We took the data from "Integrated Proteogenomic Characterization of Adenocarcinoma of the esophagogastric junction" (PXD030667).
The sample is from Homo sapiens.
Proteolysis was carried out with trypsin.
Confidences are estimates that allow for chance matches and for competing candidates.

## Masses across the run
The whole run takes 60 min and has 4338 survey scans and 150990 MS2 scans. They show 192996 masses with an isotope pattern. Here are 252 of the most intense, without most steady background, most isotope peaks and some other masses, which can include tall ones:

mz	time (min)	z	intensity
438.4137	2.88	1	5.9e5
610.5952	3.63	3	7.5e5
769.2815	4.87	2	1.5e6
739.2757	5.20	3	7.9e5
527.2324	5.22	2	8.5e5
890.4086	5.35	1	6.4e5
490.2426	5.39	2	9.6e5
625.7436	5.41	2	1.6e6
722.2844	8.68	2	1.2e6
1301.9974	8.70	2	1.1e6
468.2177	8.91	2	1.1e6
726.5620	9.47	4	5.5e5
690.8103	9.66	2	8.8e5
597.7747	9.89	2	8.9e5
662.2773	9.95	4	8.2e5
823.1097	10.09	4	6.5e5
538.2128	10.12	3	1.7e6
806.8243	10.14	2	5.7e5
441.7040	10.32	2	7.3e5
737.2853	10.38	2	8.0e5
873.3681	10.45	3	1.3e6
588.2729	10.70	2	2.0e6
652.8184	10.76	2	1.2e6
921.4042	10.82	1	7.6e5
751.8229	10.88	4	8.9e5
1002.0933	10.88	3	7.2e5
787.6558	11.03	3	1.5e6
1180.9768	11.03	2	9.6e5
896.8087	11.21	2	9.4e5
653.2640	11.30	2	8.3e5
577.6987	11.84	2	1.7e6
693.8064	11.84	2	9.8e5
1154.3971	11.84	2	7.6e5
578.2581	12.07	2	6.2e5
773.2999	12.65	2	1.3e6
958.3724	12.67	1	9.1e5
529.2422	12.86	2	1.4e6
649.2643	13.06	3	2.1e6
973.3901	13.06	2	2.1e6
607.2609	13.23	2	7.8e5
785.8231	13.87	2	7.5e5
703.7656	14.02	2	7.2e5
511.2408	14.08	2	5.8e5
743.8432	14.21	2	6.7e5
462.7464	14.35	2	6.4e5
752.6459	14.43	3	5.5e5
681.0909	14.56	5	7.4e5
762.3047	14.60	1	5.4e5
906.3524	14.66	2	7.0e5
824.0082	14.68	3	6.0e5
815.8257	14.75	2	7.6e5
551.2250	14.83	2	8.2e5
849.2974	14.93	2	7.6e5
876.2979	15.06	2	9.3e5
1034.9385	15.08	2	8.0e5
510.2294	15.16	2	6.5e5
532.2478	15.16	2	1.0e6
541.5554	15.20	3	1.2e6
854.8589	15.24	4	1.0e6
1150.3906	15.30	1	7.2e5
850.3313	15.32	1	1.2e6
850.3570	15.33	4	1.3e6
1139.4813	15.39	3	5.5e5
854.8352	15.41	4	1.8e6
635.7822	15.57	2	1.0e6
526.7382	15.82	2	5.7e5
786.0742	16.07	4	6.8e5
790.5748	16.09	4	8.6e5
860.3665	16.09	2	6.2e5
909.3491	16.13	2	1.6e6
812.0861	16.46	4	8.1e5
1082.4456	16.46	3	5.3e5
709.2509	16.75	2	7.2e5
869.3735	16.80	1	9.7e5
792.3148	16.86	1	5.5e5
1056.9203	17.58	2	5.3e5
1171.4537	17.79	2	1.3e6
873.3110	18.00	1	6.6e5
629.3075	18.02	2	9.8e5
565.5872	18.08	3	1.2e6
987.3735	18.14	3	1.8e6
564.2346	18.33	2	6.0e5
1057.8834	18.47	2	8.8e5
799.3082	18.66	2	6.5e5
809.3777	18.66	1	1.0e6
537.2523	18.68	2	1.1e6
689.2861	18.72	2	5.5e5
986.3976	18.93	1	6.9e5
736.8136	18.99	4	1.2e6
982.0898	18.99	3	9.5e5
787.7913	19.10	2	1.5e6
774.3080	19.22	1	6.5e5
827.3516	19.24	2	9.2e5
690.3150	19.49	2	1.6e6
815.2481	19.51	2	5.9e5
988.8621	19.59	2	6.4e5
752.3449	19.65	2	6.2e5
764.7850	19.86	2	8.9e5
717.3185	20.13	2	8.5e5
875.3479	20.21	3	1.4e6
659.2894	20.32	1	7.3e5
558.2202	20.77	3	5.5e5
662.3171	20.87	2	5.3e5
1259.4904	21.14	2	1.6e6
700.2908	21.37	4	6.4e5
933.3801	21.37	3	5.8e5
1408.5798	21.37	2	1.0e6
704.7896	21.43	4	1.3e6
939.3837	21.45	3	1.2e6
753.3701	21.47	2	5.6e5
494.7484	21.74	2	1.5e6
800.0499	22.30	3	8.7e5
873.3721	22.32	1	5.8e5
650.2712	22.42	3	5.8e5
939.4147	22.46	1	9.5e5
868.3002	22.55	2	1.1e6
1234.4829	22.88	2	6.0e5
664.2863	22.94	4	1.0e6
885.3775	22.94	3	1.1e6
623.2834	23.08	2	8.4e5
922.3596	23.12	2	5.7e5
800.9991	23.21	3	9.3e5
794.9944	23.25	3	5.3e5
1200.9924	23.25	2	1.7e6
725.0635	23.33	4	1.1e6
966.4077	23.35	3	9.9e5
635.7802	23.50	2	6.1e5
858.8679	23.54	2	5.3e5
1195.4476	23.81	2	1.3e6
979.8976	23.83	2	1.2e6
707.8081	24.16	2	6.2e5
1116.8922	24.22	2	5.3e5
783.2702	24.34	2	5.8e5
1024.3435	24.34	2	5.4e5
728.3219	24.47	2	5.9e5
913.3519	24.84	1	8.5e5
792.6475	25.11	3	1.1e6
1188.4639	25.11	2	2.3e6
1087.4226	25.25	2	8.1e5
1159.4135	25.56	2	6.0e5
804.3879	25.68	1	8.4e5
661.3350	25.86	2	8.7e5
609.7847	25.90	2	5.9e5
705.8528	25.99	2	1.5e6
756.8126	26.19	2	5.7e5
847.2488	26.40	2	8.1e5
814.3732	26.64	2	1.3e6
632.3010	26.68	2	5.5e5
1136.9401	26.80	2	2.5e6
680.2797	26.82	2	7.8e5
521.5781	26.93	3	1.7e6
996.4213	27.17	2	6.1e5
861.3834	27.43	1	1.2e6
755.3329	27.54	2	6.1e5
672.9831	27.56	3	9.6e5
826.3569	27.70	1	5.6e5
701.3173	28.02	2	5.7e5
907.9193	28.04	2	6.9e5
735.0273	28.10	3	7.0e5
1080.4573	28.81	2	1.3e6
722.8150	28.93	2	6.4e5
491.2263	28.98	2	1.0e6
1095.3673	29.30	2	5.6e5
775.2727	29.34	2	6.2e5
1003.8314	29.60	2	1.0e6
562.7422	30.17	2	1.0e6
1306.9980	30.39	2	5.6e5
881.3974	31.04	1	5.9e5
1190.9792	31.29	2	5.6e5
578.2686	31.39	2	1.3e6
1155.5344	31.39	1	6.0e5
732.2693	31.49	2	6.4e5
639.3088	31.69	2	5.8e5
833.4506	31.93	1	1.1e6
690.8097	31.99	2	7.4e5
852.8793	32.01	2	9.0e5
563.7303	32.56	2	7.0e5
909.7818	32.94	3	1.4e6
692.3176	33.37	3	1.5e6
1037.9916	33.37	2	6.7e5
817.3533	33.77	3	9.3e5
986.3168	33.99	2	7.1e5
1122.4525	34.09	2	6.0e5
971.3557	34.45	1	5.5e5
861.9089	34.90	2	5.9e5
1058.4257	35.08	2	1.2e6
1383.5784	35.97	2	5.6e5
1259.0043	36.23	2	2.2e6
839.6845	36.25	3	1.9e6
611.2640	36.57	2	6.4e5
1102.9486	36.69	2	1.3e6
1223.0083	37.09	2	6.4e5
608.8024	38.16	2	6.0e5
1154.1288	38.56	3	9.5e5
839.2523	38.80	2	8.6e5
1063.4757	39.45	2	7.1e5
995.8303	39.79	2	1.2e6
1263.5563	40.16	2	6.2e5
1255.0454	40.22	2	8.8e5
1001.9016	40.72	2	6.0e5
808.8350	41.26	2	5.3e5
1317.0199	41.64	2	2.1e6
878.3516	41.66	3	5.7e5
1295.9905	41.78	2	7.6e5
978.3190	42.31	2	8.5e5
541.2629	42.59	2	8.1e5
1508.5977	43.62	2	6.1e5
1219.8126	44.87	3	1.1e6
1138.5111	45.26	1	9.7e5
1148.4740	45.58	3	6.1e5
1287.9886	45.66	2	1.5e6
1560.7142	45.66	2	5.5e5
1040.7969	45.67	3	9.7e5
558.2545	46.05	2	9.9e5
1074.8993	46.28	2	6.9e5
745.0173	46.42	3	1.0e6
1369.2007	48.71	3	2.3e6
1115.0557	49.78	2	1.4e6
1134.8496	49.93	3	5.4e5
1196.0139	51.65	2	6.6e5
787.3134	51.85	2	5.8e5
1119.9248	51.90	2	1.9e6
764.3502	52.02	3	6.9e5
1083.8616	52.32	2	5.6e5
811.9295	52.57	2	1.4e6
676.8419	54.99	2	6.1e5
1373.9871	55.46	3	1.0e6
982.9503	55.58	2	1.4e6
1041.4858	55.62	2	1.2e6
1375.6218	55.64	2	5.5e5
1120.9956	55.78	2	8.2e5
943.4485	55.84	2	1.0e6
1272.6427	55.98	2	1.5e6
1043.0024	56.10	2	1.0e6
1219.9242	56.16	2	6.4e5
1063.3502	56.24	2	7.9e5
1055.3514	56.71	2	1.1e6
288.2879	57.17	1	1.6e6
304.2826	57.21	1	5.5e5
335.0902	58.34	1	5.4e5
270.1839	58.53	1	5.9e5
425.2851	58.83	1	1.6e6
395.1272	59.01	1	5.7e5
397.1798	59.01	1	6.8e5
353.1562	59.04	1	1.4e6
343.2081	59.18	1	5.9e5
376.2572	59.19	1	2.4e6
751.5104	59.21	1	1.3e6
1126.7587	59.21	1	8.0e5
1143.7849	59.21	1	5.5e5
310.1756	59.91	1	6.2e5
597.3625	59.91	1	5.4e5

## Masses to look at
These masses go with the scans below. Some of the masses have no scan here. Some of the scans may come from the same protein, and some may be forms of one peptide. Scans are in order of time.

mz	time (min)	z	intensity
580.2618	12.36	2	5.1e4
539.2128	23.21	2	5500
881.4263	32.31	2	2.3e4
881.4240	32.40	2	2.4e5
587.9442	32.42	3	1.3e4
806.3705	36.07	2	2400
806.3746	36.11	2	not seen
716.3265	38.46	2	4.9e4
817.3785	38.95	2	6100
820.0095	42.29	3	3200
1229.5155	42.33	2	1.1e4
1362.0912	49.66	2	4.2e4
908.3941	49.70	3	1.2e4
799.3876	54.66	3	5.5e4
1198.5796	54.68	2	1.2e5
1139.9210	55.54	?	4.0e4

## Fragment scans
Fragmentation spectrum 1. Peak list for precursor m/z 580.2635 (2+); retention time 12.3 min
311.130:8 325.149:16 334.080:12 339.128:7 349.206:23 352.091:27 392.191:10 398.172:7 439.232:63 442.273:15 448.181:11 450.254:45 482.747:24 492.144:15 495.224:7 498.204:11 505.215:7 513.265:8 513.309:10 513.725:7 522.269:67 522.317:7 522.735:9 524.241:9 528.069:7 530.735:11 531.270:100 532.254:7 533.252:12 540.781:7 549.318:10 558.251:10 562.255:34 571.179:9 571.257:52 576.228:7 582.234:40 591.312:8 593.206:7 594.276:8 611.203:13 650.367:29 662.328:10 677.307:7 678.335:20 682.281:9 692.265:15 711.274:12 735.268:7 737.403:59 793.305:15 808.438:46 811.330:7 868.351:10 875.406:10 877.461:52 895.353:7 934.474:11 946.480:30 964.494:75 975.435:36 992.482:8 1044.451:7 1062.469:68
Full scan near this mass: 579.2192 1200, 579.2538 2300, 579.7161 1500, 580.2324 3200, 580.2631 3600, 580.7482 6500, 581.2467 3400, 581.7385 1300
Assignments: y3 = 349.206, y4 = 450.254, y5 = 549.318, y6 = 650.367, y7 = 737.403, y8 = 808.438, y9 = 975.435, y10 = 1062.469, b3 = 352.091, b6 = 611.203, b8 = 811.330, y9-H3PO4 = 877.461, y9-H3PO4^2 = 439.232, y10-H3PO4 = 964.494, y10-H2O = 1044.451, y10-H3PO4^2 = 482.747, y10-H2O^2 = 522.735, b3-H2O = 334.080, b4-H3PO4 = 325.149, b5-H2O = 492.144, b7-H2O = 692.265, b8-H2O = 793.305, parent-H3PO4^2 = 531.270, parent-H2O^2 = 571.257
Proposed peptide: PSS[Phospho]ASTVTTTK
Chance of being right: 99%
Source protein: V-set and immunoglobulin domain-containing protein 2 (VSIG2, Q96IQ7)

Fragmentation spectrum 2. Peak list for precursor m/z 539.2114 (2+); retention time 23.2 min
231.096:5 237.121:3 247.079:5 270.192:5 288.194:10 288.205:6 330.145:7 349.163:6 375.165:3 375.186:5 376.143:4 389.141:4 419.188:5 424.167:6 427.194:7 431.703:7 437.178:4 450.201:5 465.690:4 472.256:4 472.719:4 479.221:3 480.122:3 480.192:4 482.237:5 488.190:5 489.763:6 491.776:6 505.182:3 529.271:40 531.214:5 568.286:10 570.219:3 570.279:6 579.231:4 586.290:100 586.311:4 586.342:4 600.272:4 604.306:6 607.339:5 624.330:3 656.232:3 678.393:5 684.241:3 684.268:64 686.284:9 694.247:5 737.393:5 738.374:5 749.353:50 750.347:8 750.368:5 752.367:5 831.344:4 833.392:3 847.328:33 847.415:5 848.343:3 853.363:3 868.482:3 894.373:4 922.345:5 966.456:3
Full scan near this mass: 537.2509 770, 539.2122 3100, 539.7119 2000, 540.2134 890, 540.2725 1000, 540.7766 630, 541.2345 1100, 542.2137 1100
Assignments: y2 = 288.205, y4 = 570.219, y6 = 684.268, y7 = 847.328, y7^2 = 424.167, b2 = 231.096, y2-H2O = 270.192, y4-H3PO4 = 472.256, y5-H3PO4 = 529.271, y6-H3PO4 = 586.290, y7-H3PO4 = 749.353, y7-H3PO4^2 = 375.186, y8-H2O^2 = 465.690, b3-H2O = 376.143
Proposed peptide: ETYGGS[Phospho]DLR
Chance of being right: 98%
Source protein: V-set and immunoglobulin domain-containing protein 2 (VSIG2, Q96IQ7)

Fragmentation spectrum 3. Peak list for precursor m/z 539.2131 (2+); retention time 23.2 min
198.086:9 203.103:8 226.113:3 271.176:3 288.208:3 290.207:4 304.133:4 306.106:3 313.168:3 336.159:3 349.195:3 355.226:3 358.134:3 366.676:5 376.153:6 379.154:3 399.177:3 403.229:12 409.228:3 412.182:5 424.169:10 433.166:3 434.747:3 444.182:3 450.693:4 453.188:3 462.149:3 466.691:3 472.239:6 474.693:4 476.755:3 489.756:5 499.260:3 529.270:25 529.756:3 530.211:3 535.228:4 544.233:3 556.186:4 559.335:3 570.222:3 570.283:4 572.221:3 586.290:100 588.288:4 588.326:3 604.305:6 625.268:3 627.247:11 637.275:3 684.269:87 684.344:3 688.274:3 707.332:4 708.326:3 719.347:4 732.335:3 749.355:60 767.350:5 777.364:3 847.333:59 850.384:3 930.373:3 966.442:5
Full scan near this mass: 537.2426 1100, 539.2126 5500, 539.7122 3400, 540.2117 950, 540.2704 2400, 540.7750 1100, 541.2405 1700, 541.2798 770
Same precursor as scan 2 and at about the same time. Recurring here: that scan's y4, y6, y7 and y7^2.
Assignments: y3 = 403.229, y4 = 570.222, y5 = 627.247, y6 = 684.269, y7 = 847.333, y7^2 = 424.169, y8^2 = 474.693, y2-NH3 = 271.176, y5-H3PO4 = 529.270, y6-H3PO4 = 586.290, y7-H3PO4 = 749.355, y8-H2O = 930.373, b3-H2O = 376.153, b4-H2O = 433.166, a2 = 203.103, parent-H2O^2 = 530.211
Proposed peptide: ETYGGS[Phospho]DLR
Chance of being right: 99%
Source protein: V-set and immunoglobulin domain-containing protein 2 (VSIG2, Q96IQ7)

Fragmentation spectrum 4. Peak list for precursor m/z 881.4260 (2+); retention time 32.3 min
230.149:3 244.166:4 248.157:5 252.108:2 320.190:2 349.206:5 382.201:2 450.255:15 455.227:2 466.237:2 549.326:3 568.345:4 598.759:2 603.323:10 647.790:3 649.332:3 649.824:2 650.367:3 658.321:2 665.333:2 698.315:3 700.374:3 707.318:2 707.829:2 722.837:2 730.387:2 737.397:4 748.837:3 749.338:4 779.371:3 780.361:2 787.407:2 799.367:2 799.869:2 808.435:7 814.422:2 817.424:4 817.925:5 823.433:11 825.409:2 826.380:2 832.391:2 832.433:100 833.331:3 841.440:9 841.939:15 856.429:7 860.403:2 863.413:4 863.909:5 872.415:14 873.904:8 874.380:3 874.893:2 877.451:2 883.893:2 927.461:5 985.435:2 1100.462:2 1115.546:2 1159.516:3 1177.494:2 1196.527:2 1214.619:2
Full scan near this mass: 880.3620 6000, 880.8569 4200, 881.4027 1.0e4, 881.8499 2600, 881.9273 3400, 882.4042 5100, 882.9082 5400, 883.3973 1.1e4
Against scan 1, the neutral mass is about 602.33 Da heavier. Shared peaks include scan 1's y3, y4, y5, y6, y7 and y8.
Assignments: y2 = 248.157, y3 = 349.206, y4 = 450.255, y5 = 549.326, y6 = 650.367, y7 = 737.397, y8 = 808.435, y11 = 1159.516, y12^2 = 658.321, y13^2 = 722.837, y14^2 = 779.371, b5 = 603.323, b6 = 700.374, b7 = 787.407, b13^2 = 707.318, y2-H2O = 230.149, y9-H3PO4 = 877.451, y14-H3PO4^2 = 730.387, b8-H3PO4 = 856.429, b9-H3PO4 = 927.461, b11-H3PO4 = 1115.546, b11-NH3^2 = 598.759, b12-H3PO4 = 1214.619, b12-H2O^2 = 647.790, b13-H2O^2 = 698.315, b14-H2O^2 = 748.837, b14-NH3^2 = 749.338, b15-H2O^2 = 799.367, b15-NH3^2 = 799.869, parent-H3PO4^2 = 832.433, parent-H2O^2 = 872.415
Proposed peptide: GFLERPSS[Phospho]ASTVTTTK
Chance of being right: 95%
Source protein: V-set and immunoglobulin domain-containing protein 2 (VSIG2, Q96IQ7)

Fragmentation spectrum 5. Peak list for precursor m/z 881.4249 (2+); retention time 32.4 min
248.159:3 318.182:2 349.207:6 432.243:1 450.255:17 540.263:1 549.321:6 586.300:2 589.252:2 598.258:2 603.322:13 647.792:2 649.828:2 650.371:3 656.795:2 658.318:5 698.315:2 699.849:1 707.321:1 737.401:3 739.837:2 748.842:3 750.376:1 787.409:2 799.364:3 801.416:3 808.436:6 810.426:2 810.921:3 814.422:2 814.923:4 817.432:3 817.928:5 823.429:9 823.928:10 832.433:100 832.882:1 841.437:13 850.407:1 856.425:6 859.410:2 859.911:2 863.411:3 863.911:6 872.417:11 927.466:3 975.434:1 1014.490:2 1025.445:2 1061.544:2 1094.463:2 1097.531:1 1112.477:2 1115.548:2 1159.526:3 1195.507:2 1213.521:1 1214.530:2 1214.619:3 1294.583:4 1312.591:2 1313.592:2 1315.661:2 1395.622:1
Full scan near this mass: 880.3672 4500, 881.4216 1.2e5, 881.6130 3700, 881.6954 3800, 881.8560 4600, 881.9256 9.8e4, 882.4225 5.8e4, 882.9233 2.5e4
Same precursor as scan 4 and at about the same time. Shared peaks include that scan's y3, y4, y5, y6, y7, y8, y11 and y12^2.
Assignments: y2 = 248.159, y3 = 349.207, y4 = 450.255, y5 = 549.321, y6 = 650.371, y7 = 737.401, y8 = 808.436, y9 = 975.434, y11 = 1159.526, y12^2 = 658.318, b3 = 318.182, b5 = 603.322, b7 = 787.409, b9 = 1025.445, b10 = 1112.477, b11 = 1213.521, b12 = 1312.591, b12^2 = 656.795, b13^2 = 707.321, y4-H2O = 432.243, y11-H3PO4 = 1061.544, b5-NH3 = 586.300, b8-H3PO4 = 856.425, b9-H3PO4 = 927.466, b10-H3PO4 = 1014.490, b10-H2O = 1094.463, b11-H3PO4 = 1115.548, b11-H2O = 1195.507, b11-H2O^2 = 598.258, b12-H3PO4 = 1214.619, b12-H2O = 1294.583, b12-H2O^2 = 647.792, b13-H3PO4 = 1315.661, b13-H2O = 1395.622, b13-H2O^2 = 698.315, b14-H2O^2 = 748.842, b15-H2O^2 = 799.364, parent-H3PO4^2 = 832.433, parent-H2O^2 = 872.417, b12 isotope = 1313.592
Proposed peptide: GFLERPSS[Phospho]ASTVTTTK
Chance of being right: 98%
Source protein: V-set and immunoglobulin domain-containing protein 2 (VSIG2, Q96IQ7)

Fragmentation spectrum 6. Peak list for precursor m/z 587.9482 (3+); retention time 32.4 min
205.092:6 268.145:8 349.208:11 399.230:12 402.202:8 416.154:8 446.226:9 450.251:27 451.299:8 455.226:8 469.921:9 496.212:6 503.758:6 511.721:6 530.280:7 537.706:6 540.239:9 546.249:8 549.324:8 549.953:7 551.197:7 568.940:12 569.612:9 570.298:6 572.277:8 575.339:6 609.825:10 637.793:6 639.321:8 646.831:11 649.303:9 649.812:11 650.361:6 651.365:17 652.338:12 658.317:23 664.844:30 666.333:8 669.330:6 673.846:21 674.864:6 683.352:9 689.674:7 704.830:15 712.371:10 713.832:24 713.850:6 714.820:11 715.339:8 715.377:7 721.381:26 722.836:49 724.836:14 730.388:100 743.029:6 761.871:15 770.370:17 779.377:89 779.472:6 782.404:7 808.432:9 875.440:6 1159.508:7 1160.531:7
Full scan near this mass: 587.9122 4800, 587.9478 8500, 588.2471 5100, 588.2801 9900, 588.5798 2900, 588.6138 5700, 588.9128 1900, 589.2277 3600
Assignments: y3 = 349.208, y4 = 450.251, y5 = 549.324, y6 = 650.361, y8 = 808.432, y11 = 1159.508, y12^2 = 658.317, y13^2 = 722.836, y14^2 = 779.377, y15^3 = 568.940, y12-H2O^2 = 649.303, y12-NH3^2 = 649.812, y13-H3PO4^2 = 673.846, y13-H2O^2 = 713.832, y14-H3PO4^2 = 730.388, b6-NH3 = 683.352, b7-NH3 = 770.370, internal-LER = 399.230
Proposed peptide: GFLERPSS[Phospho]ASTVTTTK
Chance of being right: 45%
Alternatives: GFLERPS[Phospho]SASTVTTTK (prob. 30%); GFLERPSSAS[Phospho]TVTTTK (prob. 20%)
Source protein: V-set and immunoglobulin domain-containing protein 2 (VSIG2, Q96IQ7)

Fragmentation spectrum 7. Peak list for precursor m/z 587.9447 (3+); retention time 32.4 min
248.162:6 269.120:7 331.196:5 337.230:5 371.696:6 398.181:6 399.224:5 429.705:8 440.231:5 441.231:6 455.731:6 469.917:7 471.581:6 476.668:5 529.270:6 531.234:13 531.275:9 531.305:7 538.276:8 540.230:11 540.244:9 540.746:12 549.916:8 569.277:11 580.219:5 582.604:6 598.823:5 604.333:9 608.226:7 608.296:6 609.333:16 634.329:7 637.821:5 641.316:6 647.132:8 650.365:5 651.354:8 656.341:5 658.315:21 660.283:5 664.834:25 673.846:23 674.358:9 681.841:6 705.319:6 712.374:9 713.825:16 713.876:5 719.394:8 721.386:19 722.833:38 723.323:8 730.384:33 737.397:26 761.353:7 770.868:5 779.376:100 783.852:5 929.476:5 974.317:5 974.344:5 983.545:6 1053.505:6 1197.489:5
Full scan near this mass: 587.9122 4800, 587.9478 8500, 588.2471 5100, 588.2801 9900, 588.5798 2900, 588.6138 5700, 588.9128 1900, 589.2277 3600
Assignments: y2 = 248.162, y6 = 650.365, y7 = 737.397, y12^2 = 658.315, y13^2 = 722.833, y14^2 = 779.376, y3-H2O = 331.196, y5-H2O = 531.305, y7-H2O = 719.394, y11-H3PO4^2 = 531.275, y12-H3PO4^2 = 609.333, y13-H3PO4^2 = 673.846, y13-H2O^2 = 713.825, y14-H3PO4^2 = 730.384, y14-NH3^2 = 770.868
Proposed peptide: GFLERPS[Phospho]SASTVTTTK
Chance of being right: 45%
Alternatives: GFLERPSS[Phospho]ASTVTTTK (prob. 40%)
Source protein: V-set and immunoglobulin domain-containing protein 2 (VSIG2, Q96IQ7)

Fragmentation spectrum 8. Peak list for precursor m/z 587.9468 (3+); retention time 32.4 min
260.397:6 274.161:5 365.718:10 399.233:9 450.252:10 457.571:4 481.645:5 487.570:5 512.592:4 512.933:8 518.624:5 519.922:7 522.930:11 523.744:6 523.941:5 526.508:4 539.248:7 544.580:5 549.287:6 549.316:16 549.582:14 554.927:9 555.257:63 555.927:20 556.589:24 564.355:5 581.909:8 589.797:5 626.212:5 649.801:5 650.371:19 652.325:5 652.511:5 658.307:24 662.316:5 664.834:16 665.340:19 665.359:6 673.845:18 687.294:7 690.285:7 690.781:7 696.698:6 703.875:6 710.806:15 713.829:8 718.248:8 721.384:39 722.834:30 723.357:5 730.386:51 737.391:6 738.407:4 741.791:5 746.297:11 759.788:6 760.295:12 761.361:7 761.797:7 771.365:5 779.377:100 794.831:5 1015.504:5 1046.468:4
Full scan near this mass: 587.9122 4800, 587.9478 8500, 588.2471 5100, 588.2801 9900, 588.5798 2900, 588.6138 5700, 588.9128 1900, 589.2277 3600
Assignments: y4 = 450.252, y5 = 549.316, y6 = 650.371, y7 = 737.391, y12^2 = 658.307, y13^2 = 722.834, y14^2 = 779.377, y14^3 = 519.922, y12-NH3^2 = 649.801, y13-H3PO4^2 = 673.845, y13-H2O^2 = 713.829, y14-H3PO4^2 = 730.386, internal-LER = 399.233
Proposed peptide: GFLERPSS[Phospho]ASTVTTTK
Chance of being right: 50%
Alternatives: GFLERPS[Phospho]SASTVTTTK (prob. 35%); GFLERPSSAS[Phospho]TVTTTK (prob. 5%)
Source protein: V-set and immunoglobulin domain-containing protein 2 (VSIG2, Q96IQ7)

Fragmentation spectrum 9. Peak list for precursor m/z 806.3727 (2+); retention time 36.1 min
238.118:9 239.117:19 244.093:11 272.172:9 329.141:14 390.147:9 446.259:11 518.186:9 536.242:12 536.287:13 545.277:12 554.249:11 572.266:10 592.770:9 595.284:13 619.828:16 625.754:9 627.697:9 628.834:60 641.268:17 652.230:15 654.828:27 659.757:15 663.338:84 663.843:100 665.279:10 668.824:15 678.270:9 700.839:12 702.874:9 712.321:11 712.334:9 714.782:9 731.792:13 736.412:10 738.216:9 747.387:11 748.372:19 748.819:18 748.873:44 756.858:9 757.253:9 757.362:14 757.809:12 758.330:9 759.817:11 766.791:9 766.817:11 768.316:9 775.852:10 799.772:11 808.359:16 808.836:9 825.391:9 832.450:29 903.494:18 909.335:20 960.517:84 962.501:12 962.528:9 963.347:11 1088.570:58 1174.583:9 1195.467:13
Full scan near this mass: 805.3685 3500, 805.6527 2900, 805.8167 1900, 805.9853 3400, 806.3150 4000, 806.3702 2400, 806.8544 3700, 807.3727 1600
Assignments: y8 = 832.450, y9 = 903.494, y10 = 960.517, y11 = 1088.570, y13^2 = 628.834, y14^2 = 712.334, b6 = 652.230, b9 = 909.335, y13-H2O^2 = 619.828, y14-H3PO4^2 = 663.338, b6-H3PO4 = 554.249, b10-NH3 = 963.347, y14-H3PO4^2 isotope = 663.843
Proposed peptide: TSS[Phospho]PAQGAEASVSALR
Chance of being right: 80%
Source protein: Plasmolipin (PLLP, Q9Y342), if the peptide is right

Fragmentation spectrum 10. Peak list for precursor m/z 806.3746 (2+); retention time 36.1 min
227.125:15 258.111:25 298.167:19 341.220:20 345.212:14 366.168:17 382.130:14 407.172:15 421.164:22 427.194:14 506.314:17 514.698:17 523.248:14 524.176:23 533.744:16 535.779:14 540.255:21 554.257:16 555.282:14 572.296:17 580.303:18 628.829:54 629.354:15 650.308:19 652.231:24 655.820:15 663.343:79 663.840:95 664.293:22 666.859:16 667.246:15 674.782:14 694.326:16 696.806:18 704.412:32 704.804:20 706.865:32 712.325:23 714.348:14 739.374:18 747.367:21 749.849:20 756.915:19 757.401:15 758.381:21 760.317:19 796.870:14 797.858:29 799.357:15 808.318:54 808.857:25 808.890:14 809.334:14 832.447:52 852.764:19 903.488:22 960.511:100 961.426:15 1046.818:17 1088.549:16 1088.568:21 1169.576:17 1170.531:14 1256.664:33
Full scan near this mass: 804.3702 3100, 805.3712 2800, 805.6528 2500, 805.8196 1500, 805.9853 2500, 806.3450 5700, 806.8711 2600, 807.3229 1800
Assignments: y8 = 832.447, y9 = 903.488, y10 = 960.511, y11 = 1088.568, y12^2 = 580.303, y13 = 1256.664, y13^2 = 628.829, y14^2 = 712.325, b5 = 524.176, b6 = 652.231, y11-H2O^2 = 535.779, y14-H3PO4^2 = 663.343, y15-H3PO4^2 = 706.865, b3-H3PO4 = 258.111, b6-H3PO4 = 554.257, parent-NH3^2 = 797.858, y14-H3PO4^2 isotope = 663.840
Proposed peptide: TSS[Phospho]PAQGAEASVSALR
Chance of being right: 80%
Source protein: Plasmolipin (PLLP, Q9Y342), if the peptide is right

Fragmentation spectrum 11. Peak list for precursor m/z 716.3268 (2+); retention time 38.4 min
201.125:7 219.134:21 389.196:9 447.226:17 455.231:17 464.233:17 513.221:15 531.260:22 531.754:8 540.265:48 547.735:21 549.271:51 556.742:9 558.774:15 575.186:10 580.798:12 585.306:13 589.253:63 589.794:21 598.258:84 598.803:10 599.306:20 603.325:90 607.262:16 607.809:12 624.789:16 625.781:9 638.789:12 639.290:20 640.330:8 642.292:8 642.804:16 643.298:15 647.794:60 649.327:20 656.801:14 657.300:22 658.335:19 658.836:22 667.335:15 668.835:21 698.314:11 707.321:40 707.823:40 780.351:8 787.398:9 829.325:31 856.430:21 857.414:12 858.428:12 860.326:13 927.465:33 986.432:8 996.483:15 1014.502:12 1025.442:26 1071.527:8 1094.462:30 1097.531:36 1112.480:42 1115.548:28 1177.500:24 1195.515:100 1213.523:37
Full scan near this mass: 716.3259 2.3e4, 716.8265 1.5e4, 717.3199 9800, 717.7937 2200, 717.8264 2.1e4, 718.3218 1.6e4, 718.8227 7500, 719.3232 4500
Compared with scan 5, this peptide measures about 330.20 Da lighter. Shared peaks include scan 5's b5, b7, b9, b10, b11 and b12^2. Shifted by that mass: scan 5's y11 to 829.325 (y8 here).
Assignments: y2 = 219.134, y8 = 829.325, b4 = 447.226, b5 = 603.325, b7 = 787.398, b9 = 1025.442, b9^2 = 513.221, b10 = 1112.480, b10^2 = 556.742, b11 = 1213.523, b11^2 = 607.262, b12^2 = 656.801, y2-H2O = 201.125, y4-H2O = 389.196, b5-H2O = 585.306, b8-H3PO4 = 856.430, b9-H3PO4 = 927.465, b9-H3PO4^2 = 464.233, b10-H3PO4 = 1014.502, b10-H2O = 1094.462, b10-H2O^2 = 547.735, b11-H3PO4 = 1115.548, b11-H2O = 1195.515, b11-H2O^2 = 598.258, b12-H3PO4^2 = 607.809, b12-H2O^2 = 647.794, parent-H3PO4^2 = 667.335, parent-H2O^2 = 707.321, parent-NH3^2 = 707.823, b12^2 isotope = 657.300
Proposed peptide: GFLERPSS[Phospho]ASTVT
Chance of being right: 75%
Alternatives: GFLERPS[Phospho]SASTVT (prob. 20%)
Source protein: V-set and immunoglobulin domain-containing protein 2 (VSIG2, Q96IQ7)

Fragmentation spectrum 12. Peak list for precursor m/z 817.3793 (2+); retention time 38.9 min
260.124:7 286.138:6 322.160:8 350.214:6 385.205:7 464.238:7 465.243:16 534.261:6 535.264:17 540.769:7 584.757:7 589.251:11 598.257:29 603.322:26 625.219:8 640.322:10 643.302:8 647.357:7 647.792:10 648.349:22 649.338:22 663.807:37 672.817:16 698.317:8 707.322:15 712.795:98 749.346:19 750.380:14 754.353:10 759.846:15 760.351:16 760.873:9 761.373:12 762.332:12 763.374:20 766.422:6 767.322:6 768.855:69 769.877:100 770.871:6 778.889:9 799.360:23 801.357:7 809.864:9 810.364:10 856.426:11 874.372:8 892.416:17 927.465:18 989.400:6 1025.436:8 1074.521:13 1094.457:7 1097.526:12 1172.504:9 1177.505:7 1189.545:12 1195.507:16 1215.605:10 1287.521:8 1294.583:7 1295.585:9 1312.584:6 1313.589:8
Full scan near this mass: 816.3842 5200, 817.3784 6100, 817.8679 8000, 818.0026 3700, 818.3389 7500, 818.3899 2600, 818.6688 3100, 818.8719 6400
Compared with scan 5, the neutral mass is about 128.09 Da lighter. The peaks in common include that scan's b5, b9, b12 and b13^2. Moved by the same mass: that scan's y4 to 322.160 (y3 here).
Assignments: y3 = 322.160, b5 = 603.322, b9 = 1025.436, b12 = 1312.584, b13^2 = 707.322, b7-H3PO4^2 = 385.205, b8-H3PO4 = 856.426, b9-H3PO4 = 927.465, b9-H3PO4^2 = 464.238, b10-H2O = 1094.457, b11-H2O = 1195.507, b11-H2O^2 = 598.257, b12-H2O = 1294.583, b12-H2O^2 = 647.792, b13-H2O^2 = 698.317, internal-AST = 260.124, b12-H2O isotope = 1295.585, b12 isotope = 1313.589
Proposed peptide: GFLERPS[Phospho]SASTVTTT
Chance of being right: 60%
Alternatives: GFLERPSS[Phospho]ASTVTTT (prob. 30%)
Source protein: V-set and immunoglobulin domain-containing protein 2 (VSIG2, Q96IQ7)

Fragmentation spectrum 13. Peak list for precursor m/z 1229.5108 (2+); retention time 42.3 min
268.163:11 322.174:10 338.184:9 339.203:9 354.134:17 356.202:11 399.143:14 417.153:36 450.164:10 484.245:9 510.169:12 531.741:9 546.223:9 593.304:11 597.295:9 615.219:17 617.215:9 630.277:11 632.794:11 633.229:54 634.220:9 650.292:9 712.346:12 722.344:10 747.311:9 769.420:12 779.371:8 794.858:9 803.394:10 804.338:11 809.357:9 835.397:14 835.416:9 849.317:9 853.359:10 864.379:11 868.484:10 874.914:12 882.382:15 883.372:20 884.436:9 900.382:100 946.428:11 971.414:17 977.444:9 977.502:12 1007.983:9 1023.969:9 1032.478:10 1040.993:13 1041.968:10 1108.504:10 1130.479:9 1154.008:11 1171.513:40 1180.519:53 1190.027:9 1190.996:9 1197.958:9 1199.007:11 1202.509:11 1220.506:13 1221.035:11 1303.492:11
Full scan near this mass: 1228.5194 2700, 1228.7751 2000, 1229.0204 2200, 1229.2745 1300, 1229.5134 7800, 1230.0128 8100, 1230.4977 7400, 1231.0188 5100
Assignments: y3 = 417.153, y5 = 633.229, y8 = 900.382, y9 = 971.414, b11 = 1303.492, y3-H2O = 399.143, y5-H2O = 615.219, y8-H2O = 882.382, b15-H3PO4^2 = 779.371, b20-H3PO4^2 = 1040.993, parent-H3PO4^2 = 1180.519, parent-H2O^2 = 1220.506, internal-PGI = 268.163, internal-IAPG = 339.203
Proposed peptide: ET[Phospho]YGGSDLREDAIAPGISEHTC[Carbamidomethyl]
Chance of being right: 55%
Alternatives: ETYGGS[Phospho]DLREDAIAPGISEHTC[Carbamidomethyl] (prob. 35%)
Source protein: V-set and immunoglobulin domain-containing protein 2 (VSIG2, Q96IQ7)

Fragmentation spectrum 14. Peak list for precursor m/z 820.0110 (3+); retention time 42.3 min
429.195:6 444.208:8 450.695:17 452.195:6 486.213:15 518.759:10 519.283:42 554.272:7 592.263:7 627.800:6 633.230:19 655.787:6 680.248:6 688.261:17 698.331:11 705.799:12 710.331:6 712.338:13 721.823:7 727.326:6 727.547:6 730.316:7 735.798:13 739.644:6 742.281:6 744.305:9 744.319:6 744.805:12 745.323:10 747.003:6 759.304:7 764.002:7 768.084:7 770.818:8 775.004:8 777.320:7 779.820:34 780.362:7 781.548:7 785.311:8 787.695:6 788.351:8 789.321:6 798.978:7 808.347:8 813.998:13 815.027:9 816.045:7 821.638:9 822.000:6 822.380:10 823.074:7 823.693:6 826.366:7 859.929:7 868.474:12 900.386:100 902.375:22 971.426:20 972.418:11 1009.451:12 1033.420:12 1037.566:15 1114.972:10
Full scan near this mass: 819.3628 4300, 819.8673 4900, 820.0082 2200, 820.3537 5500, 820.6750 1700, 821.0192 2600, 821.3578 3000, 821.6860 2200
Assignments: y5 = 633.230, y8 = 900.386, y8^2 = 450.695, y9 = 971.426, y9^2 = 486.213, b13^2 = 744.305, b14^2 = 779.820, y7-H2O = 785.311, b13-NH3^2 = 735.798, b14-H2O^2 = 770.818, parent-H2O^3 = 813.998, internal-EDAI = 429.195, b13^2 isotope = 744.805
Proposed peptide: ETYGGS[Phospho]DLREDAIAPGISEHTC[Carbamidomethyl]
Chance of being right: 25%
Alternatives: ETY[Phospho]GGSDLREDAIAPGISEHTC[Carbamidomethyl] (prob. 20%); ET[Phospho]YGGSDLREDAIAPGISEHTC[Carbamidomethyl] (prob. 15%)
Source protein: V-set and immunoglobulin domain-containing protein 2 (VSIG2, Q96IQ7), if the peptide is right

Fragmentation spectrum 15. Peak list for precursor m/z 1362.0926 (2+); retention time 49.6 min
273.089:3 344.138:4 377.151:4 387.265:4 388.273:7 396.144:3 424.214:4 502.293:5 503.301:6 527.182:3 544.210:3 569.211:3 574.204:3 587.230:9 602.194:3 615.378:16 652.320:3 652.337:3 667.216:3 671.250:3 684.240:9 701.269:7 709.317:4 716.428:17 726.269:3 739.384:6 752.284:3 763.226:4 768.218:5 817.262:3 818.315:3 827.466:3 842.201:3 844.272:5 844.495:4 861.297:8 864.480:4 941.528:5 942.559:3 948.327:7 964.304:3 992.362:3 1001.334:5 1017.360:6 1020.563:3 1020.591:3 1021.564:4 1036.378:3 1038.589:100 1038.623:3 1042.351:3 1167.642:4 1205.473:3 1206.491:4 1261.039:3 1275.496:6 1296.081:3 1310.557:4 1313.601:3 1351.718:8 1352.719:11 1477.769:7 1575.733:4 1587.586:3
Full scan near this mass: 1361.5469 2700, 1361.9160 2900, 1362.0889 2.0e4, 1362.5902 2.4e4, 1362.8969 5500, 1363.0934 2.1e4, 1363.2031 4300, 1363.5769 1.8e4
Assignments: y3 = 387.265, y4 = 502.293, y5 = 615.378, y6 = 716.428, y7 = 844.495, y8 = 941.528, y9 = 1038.589, y10 = 1167.642, y12 = 1351.718, y14 = 1575.733, b3 = 344.138, b5 = 587.230, b6 = 701.269, b7 = 861.297, b8 = 948.327, b11 = 1205.473, y7-NH3 = 827.466, y9-H2O = 1020.591, y9-NH3 = 1021.564, y14-H3PO4 = 1477.769, y14-H3PO4^2 = 739.384, b5-H2O = 569.211, b6-NH3 = 684.240, b7-NH3 = 844.272, b9-H2O = 1017.360, b15-H3PO4 = 1587.586, internal-PPQT = 424.214, y12 isotope = 1352.719
Proposed peptide: VDENENC[Carbamidomethyl]SSLGS[Phospho]PSEPPQTLDLVR
Chance of being right: 98%
Source protein: Regulation of nuclear pre-mRNA domain-containing protein 1A (RPRD1A, Q96P16)

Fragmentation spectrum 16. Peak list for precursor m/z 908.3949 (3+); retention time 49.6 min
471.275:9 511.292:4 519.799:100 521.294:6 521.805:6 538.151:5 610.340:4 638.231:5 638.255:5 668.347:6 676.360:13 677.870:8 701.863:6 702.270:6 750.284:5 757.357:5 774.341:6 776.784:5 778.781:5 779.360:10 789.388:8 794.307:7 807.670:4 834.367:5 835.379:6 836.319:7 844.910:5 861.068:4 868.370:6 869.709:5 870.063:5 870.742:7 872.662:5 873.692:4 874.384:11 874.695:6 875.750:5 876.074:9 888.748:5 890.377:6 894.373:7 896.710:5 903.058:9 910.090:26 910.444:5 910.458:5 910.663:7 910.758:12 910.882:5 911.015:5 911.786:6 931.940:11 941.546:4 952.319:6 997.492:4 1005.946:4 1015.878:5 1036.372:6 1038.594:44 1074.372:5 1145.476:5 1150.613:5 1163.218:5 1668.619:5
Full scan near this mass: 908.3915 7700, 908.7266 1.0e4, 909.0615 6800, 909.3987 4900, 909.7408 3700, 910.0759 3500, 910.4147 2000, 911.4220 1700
Assignments: y8 = 941.546, y8^2 = 471.275, y9 = 1038.594, y9^2 = 519.799, y12^2 = 676.360, y15^2 = 844.910, y17^2 = 931.940, y9-NH3^2 = 511.292, y10-NH3 = 1150.613, y14-H2O^2 = 779.360, parent-H3PO4^3 = 875.750
Proposed peptide: VDENENC[Carbamidomethyl]SSLGS[Phospho]PSEPPQTLDLVR
Chance of being right: 50%
Alternatives: VDENENC[Carbamidomethyl]SS[Phospho]LGSPSEPPQTLDLVR (prob. 5%)
Source protein: Regulation of nuclear pre-mRNA domain-containing protein 1A (RPRD1A, Q96P16), if the peptide is right

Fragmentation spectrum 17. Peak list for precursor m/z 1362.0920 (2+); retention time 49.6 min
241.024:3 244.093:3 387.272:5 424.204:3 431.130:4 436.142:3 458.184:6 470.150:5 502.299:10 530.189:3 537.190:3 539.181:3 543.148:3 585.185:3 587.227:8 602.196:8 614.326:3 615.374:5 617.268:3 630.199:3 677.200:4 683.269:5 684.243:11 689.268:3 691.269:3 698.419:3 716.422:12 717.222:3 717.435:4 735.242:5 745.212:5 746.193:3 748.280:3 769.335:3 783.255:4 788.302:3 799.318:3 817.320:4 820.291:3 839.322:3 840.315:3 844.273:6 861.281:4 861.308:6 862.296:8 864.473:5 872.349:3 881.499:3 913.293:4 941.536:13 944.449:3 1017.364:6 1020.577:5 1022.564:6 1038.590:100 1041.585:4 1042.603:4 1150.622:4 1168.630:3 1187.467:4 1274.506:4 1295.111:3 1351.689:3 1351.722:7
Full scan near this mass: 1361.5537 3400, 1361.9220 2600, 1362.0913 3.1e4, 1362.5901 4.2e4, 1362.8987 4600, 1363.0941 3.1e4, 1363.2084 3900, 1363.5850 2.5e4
Same precursor as scan 15 and at about the same time. The peaks in common include that scan's b7, y3, y4, y5, y6, y8, y9 and y12.
Assignments: y3 = 387.272, y4 = 502.299, y5 = 615.374, y6 = 716.422, y8 = 941.536, y9 = 1038.590, y12 = 1351.722, b4 = 458.184, b5 = 587.227, b7 = 861.308, y6-H2O = 698.419, y9-H2O = 1020.577, y10-NH3 = 1150.622, b6-H2O = 683.269, b6-NH3 = 684.243, b7-NH3 = 844.273, b9-H2O = 1017.364, b11-H2O = 1187.467, b12-H3PO4 = 1274.506, internal-EN = 244.093
Proposed peptide: VDENENC[Carbamidomethyl]SSLGS[Phospho]PSEPPQTLDLVR
Chance of being right: 60%
Alternatives: VDENENC[Carbamidomethyl]SS[Phospho]LGSPSEPPQTLDLVR (prob. 25%); VDENENC[Carbamidomethyl]S[Phospho]SLGSPSEPPQTLDLVR (prob. 5%)
Source protein: Regulation of nuclear pre-mRNA domain-containing protein 1A (RPRD1A, Q96P16)

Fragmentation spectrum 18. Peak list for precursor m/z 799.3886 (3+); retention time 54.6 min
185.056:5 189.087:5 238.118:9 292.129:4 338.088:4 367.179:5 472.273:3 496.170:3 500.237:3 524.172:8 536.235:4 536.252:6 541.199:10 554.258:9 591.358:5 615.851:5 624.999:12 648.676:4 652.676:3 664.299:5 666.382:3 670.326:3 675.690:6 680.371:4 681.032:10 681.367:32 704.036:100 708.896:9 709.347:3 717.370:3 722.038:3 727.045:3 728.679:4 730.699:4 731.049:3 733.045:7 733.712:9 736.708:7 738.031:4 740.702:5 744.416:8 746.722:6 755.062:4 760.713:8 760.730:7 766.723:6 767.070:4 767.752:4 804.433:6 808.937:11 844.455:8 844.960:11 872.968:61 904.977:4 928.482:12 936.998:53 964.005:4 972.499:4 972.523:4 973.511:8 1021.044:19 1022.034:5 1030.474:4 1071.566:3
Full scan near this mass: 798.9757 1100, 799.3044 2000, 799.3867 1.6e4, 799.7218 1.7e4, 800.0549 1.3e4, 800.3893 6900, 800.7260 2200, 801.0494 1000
Assignments: y5 = 591.358, y11^2 = 615.851, y13^2 = 708.896, y14^2 = 744.416, y15^2 = 808.937, y16^2 = 844.455, y17^2 = 872.968, y18^2 = 936.998, y19^2 = 972.523, y20^2 = 1021.044, y20^3 = 681.032, b2 = 189.087, b5 = 524.172, y18-NH3^2 = 928.482, y19-NH3^2 = 964.005, b6-H3PO4 = 554.258, parent-H3PO4^3 = 766.723, y16^2 isotope = 844.960
Proposed peptide: TSS[Phospho]PAQGAEASVSALRPDLGFVR
Chance of being right: 95%
Source protein: Plasmolipin (PLLP, Q9Y342)

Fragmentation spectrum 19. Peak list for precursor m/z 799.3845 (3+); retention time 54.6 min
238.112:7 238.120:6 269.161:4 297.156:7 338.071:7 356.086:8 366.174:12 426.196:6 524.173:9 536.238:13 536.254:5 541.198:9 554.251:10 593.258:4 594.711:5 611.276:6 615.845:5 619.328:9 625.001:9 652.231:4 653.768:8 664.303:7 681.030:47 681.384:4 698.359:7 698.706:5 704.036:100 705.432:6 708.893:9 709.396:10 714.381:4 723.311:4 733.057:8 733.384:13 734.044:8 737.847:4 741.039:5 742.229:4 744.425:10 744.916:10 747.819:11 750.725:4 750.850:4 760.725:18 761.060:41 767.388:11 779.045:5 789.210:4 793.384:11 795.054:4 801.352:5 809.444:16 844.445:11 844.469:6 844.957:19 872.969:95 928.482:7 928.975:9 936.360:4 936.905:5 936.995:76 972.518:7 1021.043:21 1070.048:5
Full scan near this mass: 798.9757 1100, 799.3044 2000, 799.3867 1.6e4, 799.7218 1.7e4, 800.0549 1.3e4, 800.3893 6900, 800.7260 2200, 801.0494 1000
Same precursor as scan 18 and at about the same time. The peaks in common include that scan's y13^2, y14^2, y16^2, y17^2, y18^2, y19^2, y20^2 and y20^3.
Assignments: y11^2 = 615.845, y13^2 = 708.893, y14^2 = 744.425, y16^2 = 844.469, y17^2 = 872.969, y18^2 = 936.995, y19^2 = 972.518, y20^2 = 1021.043, y20^3 = 681.030, b3 = 356.086, b5 = 524.173, b6 = 652.231, y18-NH3^2 = 928.482, b3-H2O = 338.071, b5-H3PO4 = 426.196, b6-H3PO4 = 554.251, b7-H3PO4 = 611.276, parent-H2O^3 = 793.384, internal-PAQ = 297.156, y13^2 isotope = 709.396
Proposed peptide: TSS[Phospho]PAQGAEASVSALRPDLGFVR
Chance of being right: 55%
Alternatives: TS[Phospho]SPAQGAEASVSALRPDLGFVR (prob. 15%); T[Phospho]SSPAQGAEASVSALRPDLGFVR (prob. 15%)
Source protein: Plasmolipin (PLLP, Q9Y342)

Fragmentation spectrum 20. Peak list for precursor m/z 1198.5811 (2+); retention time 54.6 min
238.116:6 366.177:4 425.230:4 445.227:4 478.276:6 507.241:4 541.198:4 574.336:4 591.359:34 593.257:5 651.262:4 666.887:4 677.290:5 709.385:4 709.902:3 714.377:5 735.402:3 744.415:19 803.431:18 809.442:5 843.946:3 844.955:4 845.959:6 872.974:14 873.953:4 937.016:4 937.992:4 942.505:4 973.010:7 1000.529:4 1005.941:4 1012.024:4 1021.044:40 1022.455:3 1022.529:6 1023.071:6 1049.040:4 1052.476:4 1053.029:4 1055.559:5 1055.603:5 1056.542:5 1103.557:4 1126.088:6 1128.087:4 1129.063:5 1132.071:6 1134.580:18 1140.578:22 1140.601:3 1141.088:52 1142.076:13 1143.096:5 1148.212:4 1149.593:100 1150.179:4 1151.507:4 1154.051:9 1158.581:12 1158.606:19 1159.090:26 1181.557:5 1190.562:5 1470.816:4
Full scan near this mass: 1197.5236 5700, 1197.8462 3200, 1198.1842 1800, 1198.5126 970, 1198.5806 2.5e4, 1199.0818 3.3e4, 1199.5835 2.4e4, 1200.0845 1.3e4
The same neutral mass as scan 18, in a different charge state and at about the same time. Shared peaks include scan 18's y5, y14^2, y17^2, y18^2 and y20^2.
Assignments: y4 = 478.276, y5 = 591.359, y7 = 803.431, y14^2 = 744.415, y17^2 = 872.974, y18^2 = 937.016, y20^2 = 1021.044, y5-NH3 = 574.336, y8-NH3 = 942.505, y9-NH3 = 1055.603, y14-NH3 = 1470.816, y14-H2O^2 = 735.402, y20-H2O^2 = 1012.024, y21-H3PO4^2 = 1055.559, parent-H3PO4^2 = 1149.593
Proposed peptide: TSS[Phospho]PAQGAEASVSALRPDLGFVR
Chance of being right: 85%
Source protein: Plasmolipin (PLLP, Q9Y342)

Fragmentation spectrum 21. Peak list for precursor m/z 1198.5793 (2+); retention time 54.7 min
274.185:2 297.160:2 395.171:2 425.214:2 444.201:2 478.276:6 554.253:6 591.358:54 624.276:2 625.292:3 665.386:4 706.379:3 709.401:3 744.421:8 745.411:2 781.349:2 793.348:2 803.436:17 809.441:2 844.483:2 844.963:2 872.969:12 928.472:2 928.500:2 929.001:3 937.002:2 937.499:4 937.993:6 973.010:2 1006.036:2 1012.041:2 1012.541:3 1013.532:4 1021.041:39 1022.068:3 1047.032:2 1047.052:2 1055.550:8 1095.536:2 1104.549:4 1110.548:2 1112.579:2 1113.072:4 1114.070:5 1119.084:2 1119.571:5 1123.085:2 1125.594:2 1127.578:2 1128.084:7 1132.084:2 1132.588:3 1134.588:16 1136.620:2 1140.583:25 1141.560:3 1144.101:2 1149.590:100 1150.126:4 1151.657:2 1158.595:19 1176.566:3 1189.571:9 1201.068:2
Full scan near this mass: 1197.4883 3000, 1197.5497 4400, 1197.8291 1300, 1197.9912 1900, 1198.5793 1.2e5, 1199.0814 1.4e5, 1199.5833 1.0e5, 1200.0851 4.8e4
The same neutral mass as scan 18, at another charge and at about the same time. Recurring here: scan 18's y5, y14^2, y17^2, y18^2 and y20^2.
Assignments: y2 = 274.185, y4 = 478.276, y5 = 591.358, y6 = 706.379, y7 = 803.436, y12^2 = 665.386, y14^2 = 744.421, y17^2 = 872.969, y18^2 = 937.002, y20^2 = 1021.041, y21^2 = 1104.549, y18-NH3^2 = 928.500, y20-H2O^2 = 1012.041, y20-NH3^2 = 1012.541, y21-H3PO4^2 = 1055.550, y21-H2O^2 = 1095.536, b6-H3PO4 = 554.253, parent-H3PO4^2 = 1149.590, parent-H2O^2 = 1189.571, internal-PAQGA = 425.214, y18-NH3^2 isotope = 929.001, y18^2 isotope = 937.499, y18^2 2nd isotope = 937.993
Proposed peptide: TSS[Phospho]PAQGAEASVSALRPDLGFVR
Chance of being right: 98%
Source protein: Plasmolipin (PLLP, Q9Y342)

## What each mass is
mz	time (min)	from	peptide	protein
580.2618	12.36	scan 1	PSS[Phospho]ASTVTTTK	VSIG2
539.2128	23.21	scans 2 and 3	ETYGGS[Phospho]DLR	VSIG2
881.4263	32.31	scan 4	GFLERPSS[Phospho]ASTVTTTK	VSIG2
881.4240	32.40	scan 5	GFLERPSS[Phospho]ASTVTTTK	VSIG2
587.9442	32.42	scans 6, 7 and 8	GFLERPSS[Phospho]ASTVTTTK (site uncertain)	VSIG2
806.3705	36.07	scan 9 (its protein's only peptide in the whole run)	TSS[Phospho]PAQGAEASVSALR (uncertain)	PLLP, if the peptide is right (rests on one peptide)
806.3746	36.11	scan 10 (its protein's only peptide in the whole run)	TSS[Phospho]PAQGAEASVSALR (uncertain)	PLLP, if the peptide is right (rests on one peptide)
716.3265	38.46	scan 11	GFLERPSS[Phospho]ASTVT (site uncertain)	VSIG2
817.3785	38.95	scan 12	GFLERPS[Phospho]SASTVTTT (site uncertain)	VSIG2
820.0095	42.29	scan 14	ETYGGS[Phospho]DLREDAIAPGISEHTC[Carbamidomethyl] (only a guess)	VSIG2, if the peptide is right
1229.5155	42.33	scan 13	ET[Phospho]YGGSDLREDAIAPGISEHTC[Carbamidomethyl] (site uncertain)	VSIG2
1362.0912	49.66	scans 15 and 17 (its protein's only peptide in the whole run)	VDENENC[Carbamidomethyl]SSLGS[Phospho]PSEPPQTLDLVR	RPRD1A (rests on one peptide)
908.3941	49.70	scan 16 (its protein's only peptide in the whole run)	VDENENC[Carbamidomethyl]SSLGS[Phospho]PSEPPQTLDLVR (only a guess)	RPRD1A, if the peptide is right (rests on one peptide)
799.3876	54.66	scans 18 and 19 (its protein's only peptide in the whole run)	TSS[Phospho]PAQGAEASVSALRPDLGFVR	PLLP (rests on one peptide)
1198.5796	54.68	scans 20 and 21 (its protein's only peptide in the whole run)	TSS[Phospho]PAQGAEASVSALRPDLGFVR	PLLP (rests on one peptide)
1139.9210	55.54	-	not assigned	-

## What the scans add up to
- Scans 1, 2, 3, 4, 5, 6, 7, 8, 11, 12 and 13: 6 peptides of V-set and immunoglobulin domain-containing protein 2 (VSIG2, Q96IQ7). These scans cover residues 276-297 and 305-320 of its 327 residues. Scan 14 may belong here too.